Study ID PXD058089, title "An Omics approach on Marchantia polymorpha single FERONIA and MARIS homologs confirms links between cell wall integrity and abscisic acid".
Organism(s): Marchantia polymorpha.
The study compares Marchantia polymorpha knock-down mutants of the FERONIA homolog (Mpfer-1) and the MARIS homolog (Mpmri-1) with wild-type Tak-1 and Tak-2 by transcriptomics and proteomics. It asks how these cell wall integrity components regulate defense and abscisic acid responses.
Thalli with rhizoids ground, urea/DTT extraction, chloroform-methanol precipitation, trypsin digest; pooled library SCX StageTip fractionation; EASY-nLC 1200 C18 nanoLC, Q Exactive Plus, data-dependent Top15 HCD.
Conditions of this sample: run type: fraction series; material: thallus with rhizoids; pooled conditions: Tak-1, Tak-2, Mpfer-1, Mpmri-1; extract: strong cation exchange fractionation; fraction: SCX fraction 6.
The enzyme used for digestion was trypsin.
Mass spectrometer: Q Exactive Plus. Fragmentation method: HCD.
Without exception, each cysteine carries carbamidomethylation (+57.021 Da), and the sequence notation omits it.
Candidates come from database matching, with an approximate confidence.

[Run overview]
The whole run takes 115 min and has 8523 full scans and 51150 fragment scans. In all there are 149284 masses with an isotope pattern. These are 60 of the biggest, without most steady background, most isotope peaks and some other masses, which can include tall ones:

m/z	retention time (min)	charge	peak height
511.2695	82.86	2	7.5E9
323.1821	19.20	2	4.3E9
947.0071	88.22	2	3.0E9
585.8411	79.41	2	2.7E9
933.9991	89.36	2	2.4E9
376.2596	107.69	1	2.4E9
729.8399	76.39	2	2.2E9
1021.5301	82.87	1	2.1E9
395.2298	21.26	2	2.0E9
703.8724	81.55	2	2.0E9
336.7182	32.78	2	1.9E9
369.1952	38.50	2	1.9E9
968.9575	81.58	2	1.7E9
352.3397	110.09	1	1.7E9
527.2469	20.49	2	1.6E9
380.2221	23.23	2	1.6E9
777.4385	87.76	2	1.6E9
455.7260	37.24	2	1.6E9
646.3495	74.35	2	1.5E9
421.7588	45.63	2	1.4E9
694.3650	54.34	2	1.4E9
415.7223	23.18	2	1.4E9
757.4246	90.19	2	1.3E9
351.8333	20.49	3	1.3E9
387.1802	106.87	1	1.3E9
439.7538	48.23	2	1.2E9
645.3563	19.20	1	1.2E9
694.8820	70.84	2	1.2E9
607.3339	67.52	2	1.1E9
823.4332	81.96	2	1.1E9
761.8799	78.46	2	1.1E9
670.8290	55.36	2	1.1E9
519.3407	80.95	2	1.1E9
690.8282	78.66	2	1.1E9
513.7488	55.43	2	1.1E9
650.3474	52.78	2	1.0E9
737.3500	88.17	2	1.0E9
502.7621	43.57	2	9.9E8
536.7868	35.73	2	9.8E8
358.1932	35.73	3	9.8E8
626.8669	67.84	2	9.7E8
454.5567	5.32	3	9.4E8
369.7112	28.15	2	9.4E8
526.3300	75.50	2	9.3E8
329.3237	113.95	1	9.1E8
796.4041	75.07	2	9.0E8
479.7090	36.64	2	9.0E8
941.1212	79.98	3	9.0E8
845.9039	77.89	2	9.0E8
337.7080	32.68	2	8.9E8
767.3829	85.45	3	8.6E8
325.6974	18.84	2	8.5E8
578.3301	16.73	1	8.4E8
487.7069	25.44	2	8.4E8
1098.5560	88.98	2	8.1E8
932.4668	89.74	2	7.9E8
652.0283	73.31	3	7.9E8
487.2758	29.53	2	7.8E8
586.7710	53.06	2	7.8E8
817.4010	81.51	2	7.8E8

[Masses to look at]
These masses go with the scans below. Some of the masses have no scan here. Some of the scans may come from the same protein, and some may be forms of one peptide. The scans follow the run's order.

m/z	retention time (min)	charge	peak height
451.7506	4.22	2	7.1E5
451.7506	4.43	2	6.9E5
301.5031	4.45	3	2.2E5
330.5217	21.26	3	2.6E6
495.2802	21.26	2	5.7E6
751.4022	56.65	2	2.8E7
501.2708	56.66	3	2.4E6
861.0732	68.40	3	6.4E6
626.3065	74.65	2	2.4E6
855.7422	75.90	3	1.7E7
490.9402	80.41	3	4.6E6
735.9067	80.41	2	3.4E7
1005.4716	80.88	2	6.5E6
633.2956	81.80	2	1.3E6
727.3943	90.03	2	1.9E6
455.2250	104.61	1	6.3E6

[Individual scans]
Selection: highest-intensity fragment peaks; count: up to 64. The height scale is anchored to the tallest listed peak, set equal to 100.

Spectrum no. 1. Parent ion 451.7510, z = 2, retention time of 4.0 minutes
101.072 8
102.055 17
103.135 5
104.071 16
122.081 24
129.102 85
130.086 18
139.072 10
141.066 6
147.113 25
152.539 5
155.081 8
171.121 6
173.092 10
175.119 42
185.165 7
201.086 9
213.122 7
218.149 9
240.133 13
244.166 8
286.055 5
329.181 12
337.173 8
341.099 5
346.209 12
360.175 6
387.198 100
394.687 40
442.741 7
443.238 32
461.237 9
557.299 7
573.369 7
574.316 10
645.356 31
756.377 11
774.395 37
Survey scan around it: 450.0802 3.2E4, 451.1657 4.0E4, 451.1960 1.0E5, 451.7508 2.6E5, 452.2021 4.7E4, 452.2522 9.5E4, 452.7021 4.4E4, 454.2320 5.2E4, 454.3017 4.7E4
Assignment: KEALDQAK
Est. probability: 0.99
Source protein: Ribosome-recycling factor, chloroplastic (AXG93_1913s1700, A0A176WIM2)
Interpreted peaks: 101.072 [imm. Q]; 102.055 [imm. E]; 129.102 [y1-H2O]; 130.086 [y1-NH3]; 147.113 [y1]; 213.122 [b4-NH3++]; 218.149 [y2]; 240.133 [b2-H2O]; 329.181 [b3]; 346.209 [y3]; 442.741 [precursor-H2O++]; 443.238 [precursor-NH3++]; 461.237 [y4]; 557.299 [b5]; 574.316 [y5]; 645.356 [y6]; 756.377 [b7]; 774.395 [y7]

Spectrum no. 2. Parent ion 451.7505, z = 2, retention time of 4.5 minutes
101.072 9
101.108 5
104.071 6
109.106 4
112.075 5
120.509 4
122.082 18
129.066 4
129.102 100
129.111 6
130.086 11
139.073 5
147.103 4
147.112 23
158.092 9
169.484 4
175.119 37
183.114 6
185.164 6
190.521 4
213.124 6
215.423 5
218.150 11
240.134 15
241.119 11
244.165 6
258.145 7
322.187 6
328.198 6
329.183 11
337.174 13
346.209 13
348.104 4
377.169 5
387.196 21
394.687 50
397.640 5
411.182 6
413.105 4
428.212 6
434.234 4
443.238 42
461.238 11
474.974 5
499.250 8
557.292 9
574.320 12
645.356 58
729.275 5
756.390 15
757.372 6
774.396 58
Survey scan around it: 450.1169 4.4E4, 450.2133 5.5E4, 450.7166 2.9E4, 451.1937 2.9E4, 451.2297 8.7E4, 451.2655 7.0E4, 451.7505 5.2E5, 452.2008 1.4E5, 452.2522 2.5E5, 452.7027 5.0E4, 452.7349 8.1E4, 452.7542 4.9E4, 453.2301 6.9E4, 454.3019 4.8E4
The same precursor as scan 1. The peaks in common include that scan's b7, y1, y2, y3, y4, y5, y6 and y7.
Assignment: KEALDQAK
Est. probability: 0.99
Source protein: Ribosome-recycling factor, chloroplastic (AXG93_1913s1700, A0A176WIM2)
Interpreted peaks: 101.072 [imm. Q]; 101.108 [a1]; 129.102 [y1-H2O]; 130.086 [y1-NH3]; 147.112 [y1]; 213.124 [b4-NH3++]; 218.150 [y2]; 240.134 [b2-H2O]; 241.119 [b2-NH3]; 258.145 [b2]; 328.198 [y3-H2O]; 329.183 [b3]; 346.209 [y3]; 428.212 [int(ALDQ)]; 443.238 [precursor-NH3++]; 461.238 [y4]; 557.292 [b5]; 574.320 [y5]; 645.356 [y6]; 756.390 [b7]; 757.372 [y7-NH3]; 774.396 [y7]

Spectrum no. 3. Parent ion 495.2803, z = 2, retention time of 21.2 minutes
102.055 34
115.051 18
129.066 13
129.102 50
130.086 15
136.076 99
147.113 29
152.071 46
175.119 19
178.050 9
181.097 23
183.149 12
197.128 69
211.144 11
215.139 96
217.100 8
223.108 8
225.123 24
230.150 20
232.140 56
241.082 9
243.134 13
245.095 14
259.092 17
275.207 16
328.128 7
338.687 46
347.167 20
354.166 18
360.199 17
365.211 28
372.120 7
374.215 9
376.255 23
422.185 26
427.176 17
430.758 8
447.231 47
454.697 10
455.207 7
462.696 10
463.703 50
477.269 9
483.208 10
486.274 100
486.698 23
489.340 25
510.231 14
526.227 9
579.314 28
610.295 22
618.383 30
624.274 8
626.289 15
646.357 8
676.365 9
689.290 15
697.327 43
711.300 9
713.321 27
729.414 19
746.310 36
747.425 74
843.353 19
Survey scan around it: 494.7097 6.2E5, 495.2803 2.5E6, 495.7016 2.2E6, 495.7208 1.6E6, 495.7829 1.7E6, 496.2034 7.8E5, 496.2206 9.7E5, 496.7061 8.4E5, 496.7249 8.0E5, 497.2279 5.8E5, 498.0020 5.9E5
Assignment: EIEELTKK
Est. probability: 0.99
Source protein: Ribosome-recycling factor, chloroplastic (AXG93_1913s1700, A0A176WIM2)
Interpreted peaks: 102.055 [a1]; 129.102 [y1-H2O]; 130.086 [y1-NH3]; 147.113 [y1]; 215.139 [a2]; 225.123 [b2-H2O]; 243.134 [b2]; 275.207 [y2]; 354.166 [b3-H2O]; 365.211 [y6-H2O++]; 374.215 [y6++]; 376.255 [y3]; 430.758 [y7++]; 483.208 [b4-H2O]; 486.274 [precursor-H2O++]; 489.340 [y4]; 618.383 [y5]; 729.414 [y6-H2O]; 747.425 [y6]

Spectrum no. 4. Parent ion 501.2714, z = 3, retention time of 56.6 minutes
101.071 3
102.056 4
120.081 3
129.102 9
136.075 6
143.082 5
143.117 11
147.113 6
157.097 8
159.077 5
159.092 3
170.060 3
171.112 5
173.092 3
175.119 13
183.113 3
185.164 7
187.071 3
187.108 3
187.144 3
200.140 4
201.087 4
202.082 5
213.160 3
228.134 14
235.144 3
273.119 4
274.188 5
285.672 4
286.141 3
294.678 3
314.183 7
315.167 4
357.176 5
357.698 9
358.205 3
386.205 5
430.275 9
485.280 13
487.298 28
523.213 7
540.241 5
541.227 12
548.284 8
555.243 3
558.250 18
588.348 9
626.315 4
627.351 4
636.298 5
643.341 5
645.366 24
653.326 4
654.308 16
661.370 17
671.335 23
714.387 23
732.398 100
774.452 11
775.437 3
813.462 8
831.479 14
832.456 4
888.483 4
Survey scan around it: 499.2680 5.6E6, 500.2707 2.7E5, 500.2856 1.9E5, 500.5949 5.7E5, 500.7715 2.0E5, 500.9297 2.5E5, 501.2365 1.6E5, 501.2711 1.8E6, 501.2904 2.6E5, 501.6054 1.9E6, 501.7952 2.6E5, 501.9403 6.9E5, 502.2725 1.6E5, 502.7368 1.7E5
Assignment: VGEASNIVSGTGGVVR
Est. probability: 0.99
Source protein: SAP domain-containing protein (Mp_7g12330, A0AAF6BYR2)
Interpreted peaks: 102.056 [imm. E]; 129.102 [a2]; 157.097 [b2]; 159.077 [int(AS)]; 173.092 [int(EA-CO)]; 175.119 [y1]; 185.164 [int(IV-CO)]; 187.071 [int(GE)]; 187.108 [int(VS)]; 200.140 [int(NI-CO)]; 201.087 [int(EA)]; 202.082 [int(SN)]; 213.160 [int(IV)]; 228.134 [int(NI)]; 273.119 [int(ASN)]; 274.188 [y2]; 285.672 [y6-H2O++]; 286.141 [b3]; 294.678 [y6++]; 314.183 [y7-H2O++]; 315.167 [int(SNI)]; 357.176 [b4]; 357.698 [y8-H2O++]; 386.205 [int(ASNI)]; 430.275 [y4]; 487.298 [y5]; 540.241 [b6-H2O]; 541.227 [b6-NH3]; 558.250 [b6]; 588.348 [y6]; 627.351 [y7-H2O]; 643.341 [a7]; 645.366 [y7]; 653.326 [b7-H2O]; 654.308 [b7-NH3]; 671.335 [b7]; 714.387 [y8-H2O]; 732.398 [y8]; 813.462 [y9-H2O]

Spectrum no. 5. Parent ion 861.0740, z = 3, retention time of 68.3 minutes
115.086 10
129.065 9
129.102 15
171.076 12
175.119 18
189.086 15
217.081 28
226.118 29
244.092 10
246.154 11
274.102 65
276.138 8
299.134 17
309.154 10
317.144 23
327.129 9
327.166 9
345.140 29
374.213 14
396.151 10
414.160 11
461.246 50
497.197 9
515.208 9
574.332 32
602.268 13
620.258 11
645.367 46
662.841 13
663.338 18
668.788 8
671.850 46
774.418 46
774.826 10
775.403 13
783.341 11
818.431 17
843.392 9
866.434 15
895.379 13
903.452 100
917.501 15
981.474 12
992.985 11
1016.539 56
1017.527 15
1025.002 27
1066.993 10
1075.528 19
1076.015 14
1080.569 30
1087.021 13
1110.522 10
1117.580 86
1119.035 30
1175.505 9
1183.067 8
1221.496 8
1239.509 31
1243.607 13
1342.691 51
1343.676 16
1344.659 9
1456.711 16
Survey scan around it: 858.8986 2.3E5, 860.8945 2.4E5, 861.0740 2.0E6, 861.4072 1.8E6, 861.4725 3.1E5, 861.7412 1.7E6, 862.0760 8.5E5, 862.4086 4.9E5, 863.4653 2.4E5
Assignment: TDGASTSTEM(+15.99)KNPQTIEEAISQAR
Est. probability: 0.99
Source protein: SAP domain-containing protein (Mp_7g12330, A0AAF6BYR2)
Interpreted peaks: 129.065 [int(GA)]; 175.119 [y1]; 189.086 [a2]; 217.081 [b2]; 226.118 [int(PQ)]; 244.092 [int(DGA)]; 246.154 [y2]; 274.102 [b3]; 276.138 [int(M(+15.99)K)]; 309.154 [int(PQT-H2O)]; 317.144 [a4]; 327.129 [b4-H2O]; 327.166 [int(PQT)]; 345.140 [b4]; 374.213 [y3]; 414.160 [b5-H2O]; 461.246 [y4]; 515.208 [b6-H2O]; 574.332 [y5]; 620.258 [b7]; 645.367 [y6]; 662.841 [y12-H2O++]; 663.338 [y12-NH3++]; 668.788 [b13++]; 671.850 [y12++]; 774.418 [y7]; 774.826 [b15-NH3++]; 783.341 [b15++]; 866.434 [y15++]; 903.452 [y8]; 981.474 [y17++]; 1016.539 [y9]; 1025.002 [y18++]; 1075.528 [y19++]; 1110.522 [y20-NH3++]; 1117.580 [y10]; 1119.035 [y20++]; 1183.067 [y22++]; 1221.496 [b12-H2O]; 1239.509 [b12]; 1342.691 [y12]

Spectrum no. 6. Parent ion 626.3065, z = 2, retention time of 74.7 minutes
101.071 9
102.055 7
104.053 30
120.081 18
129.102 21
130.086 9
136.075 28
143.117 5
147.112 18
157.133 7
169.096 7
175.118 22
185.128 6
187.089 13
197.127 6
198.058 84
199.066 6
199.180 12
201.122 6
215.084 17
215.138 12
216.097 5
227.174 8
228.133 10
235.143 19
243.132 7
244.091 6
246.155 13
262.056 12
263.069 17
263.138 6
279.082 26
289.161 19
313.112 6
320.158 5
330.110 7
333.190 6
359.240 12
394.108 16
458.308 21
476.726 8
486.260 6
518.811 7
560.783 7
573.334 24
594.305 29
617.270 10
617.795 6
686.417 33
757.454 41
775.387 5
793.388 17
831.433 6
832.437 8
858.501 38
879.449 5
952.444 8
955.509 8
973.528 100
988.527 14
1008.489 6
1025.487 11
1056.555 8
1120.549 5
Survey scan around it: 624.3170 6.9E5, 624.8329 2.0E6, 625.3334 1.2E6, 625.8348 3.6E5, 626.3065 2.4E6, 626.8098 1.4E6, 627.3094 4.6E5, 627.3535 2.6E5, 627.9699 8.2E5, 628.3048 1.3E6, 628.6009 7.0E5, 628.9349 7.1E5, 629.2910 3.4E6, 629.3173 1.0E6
Assignment: MM(+15.99)DTALDVLAR
Est. probability: 0.95
Source protein: Ribosome-recycling factor, chloroplastic (AXG93_1913s1700, A0A176WIM2)
Interpreted peaks: 104.053 [imm. M]; 157.133 [int(AL-CO)]; 175.118 [y1]; 185.128 [int(AL)]; 215.084 [b2-CH4SO]; 246.155 [y2]; 263.069 [int(M(+15.99)D)]; 279.082 [b2]; 330.110 [b3-CH4SO]; 359.240 [y3]; 394.108 [b3]; 458.308 [y4]; 560.783 [y10++]; 573.334 [y5]; 594.305 [precursor-CH4SO++]; 617.795 [precursor-NH3++]; 686.417 [y6]; 757.454 [y7]; 858.501 [y8]; 955.509 [y9-H2O]; 973.528 [y9]

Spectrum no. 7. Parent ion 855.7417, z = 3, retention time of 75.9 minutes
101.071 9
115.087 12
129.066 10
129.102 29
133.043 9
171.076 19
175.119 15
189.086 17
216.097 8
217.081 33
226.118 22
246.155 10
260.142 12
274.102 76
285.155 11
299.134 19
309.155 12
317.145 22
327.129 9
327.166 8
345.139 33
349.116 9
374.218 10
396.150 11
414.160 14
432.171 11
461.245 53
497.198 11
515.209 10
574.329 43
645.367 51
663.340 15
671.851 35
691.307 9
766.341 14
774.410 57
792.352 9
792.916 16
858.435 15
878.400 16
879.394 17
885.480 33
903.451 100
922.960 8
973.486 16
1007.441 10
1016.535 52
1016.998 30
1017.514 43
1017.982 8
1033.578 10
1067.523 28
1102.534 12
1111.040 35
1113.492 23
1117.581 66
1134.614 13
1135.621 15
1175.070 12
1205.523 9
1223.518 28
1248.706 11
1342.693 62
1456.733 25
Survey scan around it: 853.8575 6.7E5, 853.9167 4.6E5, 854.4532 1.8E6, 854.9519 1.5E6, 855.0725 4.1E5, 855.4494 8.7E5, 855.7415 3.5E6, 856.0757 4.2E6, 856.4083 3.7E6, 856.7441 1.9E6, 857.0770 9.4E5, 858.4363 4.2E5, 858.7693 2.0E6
Compared with scan 5, the neutral mass is about 16.00 Da lighter. Recurring here: that scan's y5, y6, y7, y8, y9, y10, y12 and y12++. Moved by the same mass, divided by the ion's charge: that scan's b12 to 1223.518, y15++ to 858.435, y17++ to 973.486, y18++ to 1016.998, y19++ to 1067.523.
Assignment: TDGASTSTEMKNPQTIEEAISQAR
Est. probability: 0.99
Source protein: SAP domain-containing protein (Mp_7g12330, A0AAF6BYR2)
Interpreted peaks: 101.071 [imm. Q]; 129.066 [int(GA)]; 175.119 [y1]; 189.086 [a2]; 216.097 [int(SQ)]; 217.081 [b2]; 226.118 [int(PQ)]; 246.155 [y2]; 260.142 [int(MK)]; 274.102 [b3]; 309.155 [int(PQT-H2O)]; 317.145 [a4]; 327.129 [b4-H2O]; 327.166 [int(PQT)]; 345.139 [b4]; 374.218 [y3]; 414.160 [b5-H2O]; 432.171 [b5]; 461.245 [y4]; 515.209 [b6-H2O]; 574.329 [y5]; 645.367 [y6]; 663.340 [y12-NH3++]; 671.851 [y12++]; 766.341 [b15-H2O++]; 774.410 [y7]; 792.916 [y14++]; 858.435 [y15++]; 903.451 [y8]; 922.960 [y16++]; 973.486 [y17++]; 1016.535 [y9]; 1016.998 [y18++]; 1067.523 [y19++]; 1102.534 [y20-NH3++]; 1111.040 [y20++]; 1117.581 [y10]; 1175.070 [y22++]; 1223.518 [b12]; 1342.693 [y12]; 1456.733 [y13]

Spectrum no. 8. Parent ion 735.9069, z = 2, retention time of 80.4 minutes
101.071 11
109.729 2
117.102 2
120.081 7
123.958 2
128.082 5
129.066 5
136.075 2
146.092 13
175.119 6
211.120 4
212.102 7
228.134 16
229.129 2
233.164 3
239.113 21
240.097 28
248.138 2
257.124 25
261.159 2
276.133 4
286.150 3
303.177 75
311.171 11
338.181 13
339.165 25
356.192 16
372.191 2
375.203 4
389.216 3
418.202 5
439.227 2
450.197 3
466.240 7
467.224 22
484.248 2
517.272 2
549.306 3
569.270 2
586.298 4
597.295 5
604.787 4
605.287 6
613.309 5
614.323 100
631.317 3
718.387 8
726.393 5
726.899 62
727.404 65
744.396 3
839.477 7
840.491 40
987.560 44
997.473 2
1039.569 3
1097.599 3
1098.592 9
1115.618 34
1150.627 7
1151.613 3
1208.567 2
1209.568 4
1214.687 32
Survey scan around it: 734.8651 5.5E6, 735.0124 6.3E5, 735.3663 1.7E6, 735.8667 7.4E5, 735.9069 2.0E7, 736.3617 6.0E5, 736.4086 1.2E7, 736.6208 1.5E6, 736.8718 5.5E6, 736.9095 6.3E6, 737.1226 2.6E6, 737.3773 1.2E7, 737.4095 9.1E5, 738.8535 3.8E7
Assignment: QQVQFLLPVDQR
Est. probability: 0.99
Source protein: SAP domain-containing protein (Mp_7g12330, A0AAF6BYR2)
Interpreted peaks: 101.071 [a1]; 120.081 [imm. F]; 175.119 [y1]; 228.134 [int(QV)]; 229.129 [a2]; 233.164 [int(FL-CO)]; 239.113 [b2-H2O]; 240.097 [b2-NH3]; 248.138 [int(QF-CO)]; 257.124 [b2]; 261.159 [int(FL)]; 276.133 [int(QF)]; 286.150 [y2-NH3]; 303.177 [y2]; 338.181 [b3-H2O]; 339.165 [b3-NH3]; 356.192 [b3]; 375.203 [int(VQF)]; 389.216 [int(QFL)]; 418.202 [y3]; 466.240 [b4-H2O]; 467.224 [b4-NH3]; 484.248 [b4]; 517.272 [y4]; 549.306 [y9-H2O++]; 597.295 [y5-NH3]; 613.309 [b5-H2O]; 614.323 [y5]; 631.317 [b5]; 726.393 [b6-H2O]; 726.899 [precursor-H2O++]; 727.404 [y6]; 744.396 [b6]; 839.477 [b7-H2O]; 840.491 [y7]; 987.560 [y8]; 1097.599 [y9-H2O]; 1098.592 [y9-NH3]; 1115.618 [y9]; 1150.627 [b10-H2O]; 1151.613 [b10-NH3]; 1214.687 [y10]

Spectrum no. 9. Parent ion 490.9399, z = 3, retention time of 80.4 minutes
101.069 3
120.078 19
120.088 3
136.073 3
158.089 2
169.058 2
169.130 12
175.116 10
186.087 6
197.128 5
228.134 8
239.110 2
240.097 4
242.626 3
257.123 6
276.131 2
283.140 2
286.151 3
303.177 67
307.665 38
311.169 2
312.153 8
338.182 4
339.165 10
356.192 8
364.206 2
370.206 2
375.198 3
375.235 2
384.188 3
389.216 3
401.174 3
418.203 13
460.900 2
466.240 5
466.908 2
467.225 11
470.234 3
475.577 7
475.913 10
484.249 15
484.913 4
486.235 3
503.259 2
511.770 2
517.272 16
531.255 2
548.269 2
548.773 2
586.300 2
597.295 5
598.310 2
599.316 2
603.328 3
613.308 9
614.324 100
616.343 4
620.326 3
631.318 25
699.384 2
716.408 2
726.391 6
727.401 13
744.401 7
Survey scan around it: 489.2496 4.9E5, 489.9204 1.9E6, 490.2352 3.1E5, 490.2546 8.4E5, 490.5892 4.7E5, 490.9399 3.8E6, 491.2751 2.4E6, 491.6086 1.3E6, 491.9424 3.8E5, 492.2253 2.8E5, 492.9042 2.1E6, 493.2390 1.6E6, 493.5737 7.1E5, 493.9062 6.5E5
The same neutral mass as scan 8, in a different charge state and at about the same time. The peaks in common include that scan's b5, b6, y1, y2, y3, y4, y5 and y6.
Assignment: QQVQFLLPVDQR
Est. probability: 0.99
Source protein: SAP domain-containing protein (Mp_7g12330, A0AAF6BYR2)
Interpreted peaks: 101.069 [a1]; 120.078 [imm. F]; 158.089 [y1-NH3]; 175.116 [y1]; 197.128 [int(PV)]; 228.134 [int(QV)]; 239.110 [b2-H2O]; 240.097 [b2-NH3]; 257.123 [b2]; 276.131 [int(QF)]; 286.151 [y2-NH3]; 303.177 [y2]; 307.665 [y5++]; 312.153 [int(PVD)]; 338.182 [b3-H2O]; 339.165 [b3-NH3]; 356.192 [b3]; 364.206 [y6++]; 375.198 [int(VQF)]; 389.216 [int(QFL)]; 401.174 [y3-NH3]; 418.203 [y3]; 466.240 [b4-H2O]; 467.225 [b4-NH3]; 484.249 [b4]; 503.259 [int(QVQF)]; 517.272 [y4]; 597.295 [y5-NH3]; 603.328 [a5]; 613.308 [b5-H2O]; 614.324 [y5]; 631.318 [b5]; 716.408 [a6]; 726.391 [b6-H2O]; 727.401 [y6]; 744.401 [b6]

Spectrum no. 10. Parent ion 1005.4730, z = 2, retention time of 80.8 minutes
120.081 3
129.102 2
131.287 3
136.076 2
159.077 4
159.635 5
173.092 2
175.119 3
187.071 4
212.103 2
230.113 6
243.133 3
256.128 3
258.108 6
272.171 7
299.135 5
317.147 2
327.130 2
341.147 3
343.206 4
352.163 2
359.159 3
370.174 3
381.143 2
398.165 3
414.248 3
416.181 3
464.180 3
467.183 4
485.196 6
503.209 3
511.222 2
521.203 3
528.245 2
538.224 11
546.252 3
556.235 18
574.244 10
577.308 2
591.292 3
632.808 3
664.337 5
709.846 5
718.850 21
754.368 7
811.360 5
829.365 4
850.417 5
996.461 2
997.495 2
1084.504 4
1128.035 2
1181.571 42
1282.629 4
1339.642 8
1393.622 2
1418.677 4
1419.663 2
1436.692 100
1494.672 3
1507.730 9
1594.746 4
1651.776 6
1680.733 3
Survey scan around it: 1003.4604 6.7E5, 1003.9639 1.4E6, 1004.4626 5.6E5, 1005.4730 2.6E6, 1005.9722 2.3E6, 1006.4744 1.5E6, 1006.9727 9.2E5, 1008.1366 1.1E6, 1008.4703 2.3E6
Assignment: GEATGSAPGTPSFWSYAAPR
Est. probability: 0.99
Source protein: Uncharacterized protein (AXG93_1617s1300, A0A176W8K9)
Interpreted peaks: 120.081 [imm. F]; 136.076 [imm. Y]; 159.077 [a2]; 173.092 [int(AT)]; 175.119 [y1]; 187.071 [b2]; 230.113 [a3]; 256.128 [int(SAP)]; 258.108 [b3]; 272.171 [y2]; 317.147 [int(ATGS)]; 341.147 [b4-H2O]; 343.206 [y3]; 359.159 [b4]; 398.165 [b5-H2O]; 414.248 [y4]; 416.181 [b5]; 485.196 [b6-H2O]; 503.209 [b6]; 546.252 [a7]; 556.235 [b7-H2O]; 574.244 [b7]; 577.308 [y5]; 591.292 [y10++]; 632.808 [y11-H2O++]; 664.337 [y6]; 709.846 [y13-H2O++]; 718.850 [y13++]; 754.368 [y14++]; 811.360 [b10-H2O]; 829.365 [b10]; 850.417 [y7]; 996.461 [precursor-H2O++]; 997.495 [y8]; 1084.504 [y9]; 1181.571 [y10]; 1282.629 [y11]; 1339.642 [y12]; 1418.677 [y13-H2O]; 1419.663 [y13-NH3]; 1436.692 [y13]; 1507.730 [y14]; 1594.746 [y15]; 1651.776 [y16]

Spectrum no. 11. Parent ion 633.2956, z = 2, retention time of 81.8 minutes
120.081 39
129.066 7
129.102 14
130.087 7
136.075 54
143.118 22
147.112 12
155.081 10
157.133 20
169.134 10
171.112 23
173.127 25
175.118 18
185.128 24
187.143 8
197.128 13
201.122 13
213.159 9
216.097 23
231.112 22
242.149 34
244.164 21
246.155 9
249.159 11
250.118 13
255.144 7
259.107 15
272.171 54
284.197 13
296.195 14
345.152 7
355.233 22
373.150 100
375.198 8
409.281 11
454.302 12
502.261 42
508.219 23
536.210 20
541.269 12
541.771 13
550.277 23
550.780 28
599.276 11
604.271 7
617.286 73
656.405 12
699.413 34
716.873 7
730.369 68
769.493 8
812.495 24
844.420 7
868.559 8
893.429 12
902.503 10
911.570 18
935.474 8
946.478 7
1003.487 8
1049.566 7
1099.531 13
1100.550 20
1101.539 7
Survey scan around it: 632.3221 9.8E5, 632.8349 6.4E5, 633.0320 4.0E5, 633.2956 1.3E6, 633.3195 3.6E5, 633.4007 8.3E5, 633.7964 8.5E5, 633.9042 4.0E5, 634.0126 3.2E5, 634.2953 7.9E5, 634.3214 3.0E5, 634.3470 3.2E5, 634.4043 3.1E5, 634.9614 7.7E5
Assignment: (-17.03)-QFNYLDTEPR
Est. probability: 0.99
Source protein: SAP domain-containing protein (Mp_7g12330, A0AAF6BYR2)
Interpreted peaks: 120.081 [imm. F]; 136.075 [imm. Y]; 175.118 [y1]; 231.112 [a2]; 255.144 [y2-NH3]; 259.107 [b2]; 272.171 [y2]; 345.152 [a3]; 373.150 [b3]; 502.261 [y4]; 508.219 [a4]; 536.210 [b4]; 599.276 [y5-H2O]; 617.286 [y5]; 730.369 [y6]; 893.429 [y7]

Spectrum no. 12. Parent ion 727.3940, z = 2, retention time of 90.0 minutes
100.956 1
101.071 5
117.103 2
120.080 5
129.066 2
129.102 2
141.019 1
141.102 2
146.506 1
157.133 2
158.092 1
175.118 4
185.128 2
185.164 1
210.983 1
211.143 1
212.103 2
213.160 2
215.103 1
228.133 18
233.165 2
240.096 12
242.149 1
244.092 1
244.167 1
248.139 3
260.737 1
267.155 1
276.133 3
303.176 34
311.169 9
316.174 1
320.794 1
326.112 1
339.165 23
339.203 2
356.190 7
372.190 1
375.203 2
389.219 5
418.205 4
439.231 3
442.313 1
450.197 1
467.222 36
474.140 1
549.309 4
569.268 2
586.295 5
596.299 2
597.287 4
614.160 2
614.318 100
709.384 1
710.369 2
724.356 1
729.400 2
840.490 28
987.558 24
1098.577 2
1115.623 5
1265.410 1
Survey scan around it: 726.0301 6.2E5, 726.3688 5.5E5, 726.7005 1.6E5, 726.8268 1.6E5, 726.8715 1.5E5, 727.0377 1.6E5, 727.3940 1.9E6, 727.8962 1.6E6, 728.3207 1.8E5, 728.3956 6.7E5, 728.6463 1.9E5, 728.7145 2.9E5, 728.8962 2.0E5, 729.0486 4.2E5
Compared with scan 9, this peptide measures about 17.02 Da lighter. The peaks in common include that scan's y1, y2, y3 and y5. Moved by the same mass: scan 9's b2 to 240.096, b3 to 339.165, b4 to 467.222.
Assignment: (-17.03)-QQVQFLLPVDQR
Est. probability: 0.99
Source protein: SAP domain-containing protein (Mp_7g12330, A0AAF6BYR2)
Interpreted peaks: 101.071 [imm. Q]; 120.080 [imm. F]; 158.092 [y1-NH3]; 175.118 [y1]; 211.143 [int(LP)]; 212.103 [a2]; 215.103 [int(VD)]; 228.133 [int(QV)]; 240.096 [b2]; 244.092 [int(DQ)]; 248.139 [int(QF-CO)]; 276.133 [int(QF)]; 303.176 [y2]; 311.169 [a3]; 339.165 [b3]; 356.190 [int(QVQ)]; 375.203 [int(VQF)]; 389.219 [int(QFL)]; 418.205 [y3]; 439.231 [a4]; 450.197 [b4-NH3]; 467.222 [b4]; 549.309 [y9-H2O++]; 614.318 [y5]; 840.490 [y7]; 987.558 [y8]; 1115.623 [y9]

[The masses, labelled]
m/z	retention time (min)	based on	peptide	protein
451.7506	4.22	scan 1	KEALDQAK	Ribosome-recycling factor, chloroplastic (A0A176WIM2)
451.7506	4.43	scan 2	KEALDQAK	Ribosome-recycling factor, chloroplastic (A0A176WIM2)
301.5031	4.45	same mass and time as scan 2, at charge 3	KEALDQAK	Ribosome-recycling factor, chloroplastic (A0A176WIM2)
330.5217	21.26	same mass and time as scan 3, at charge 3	EIEELTKK	Ribosome-recycling factor, chloroplastic (A0A176WIM2)
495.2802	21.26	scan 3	EIEELTKK	Ribosome-recycling factor, chloroplastic (A0A176WIM2)
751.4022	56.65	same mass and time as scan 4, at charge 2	VGEASNIVSGTGGVVR	SAP domain-containing protein (A0AAF6BYR2)
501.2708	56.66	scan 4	VGEASNIVSGTGGVVR	SAP domain-containing protein (A0AAF6BYR2)
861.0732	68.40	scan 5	TDGASTSTEM(+15.99)KNPQTIEEAISQAR	SAP domain-containing protein (A0AAF6BYR2)
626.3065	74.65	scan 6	MM(+15.99)DTALDVLAR	Ribosome-recycling factor, chloroplastic (A0A176WIM2)
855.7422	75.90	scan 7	TDGASTSTEMKNPQTIEEAISQAR	SAP domain-containing protein (A0AAF6BYR2)
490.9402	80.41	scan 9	QQVQFLLPVDQR	SAP domain-containing protein (A0AAF6BYR2)
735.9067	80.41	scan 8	QQVQFLLPVDQR	SAP domain-containing protein (A0AAF6BYR2)
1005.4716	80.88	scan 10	GEATGSAPGTPSFWSYAAPR	Uncharacterized protein (A0A176W8K9)
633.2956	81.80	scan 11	(-17.03)-QFNYLDTEPR	SAP domain-containing protein (A0AAF6BYR2)
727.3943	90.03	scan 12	(-17.03)-QQVQFLLPVDQR	SAP domain-containing protein (A0AAF6BYR2)
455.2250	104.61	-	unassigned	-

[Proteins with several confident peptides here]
- Scans 1, 2, 3 and 6: 3 peptides of Ribosome-recycling factor, chloroplastic (AXG93_1913s1700, A0A176WIM2). These scans cover residues 129-139, 250-257 and 272-279 of its 297 residues.
- Scans 4, 5, 7, 8, 9, 11 and 12: 4 peptides of SAP domain-containing protein (Mp_7g12330, A0AAF6BYR2). These scans cover residues 78-101, 115-136 and 260-275 of its 389 residues.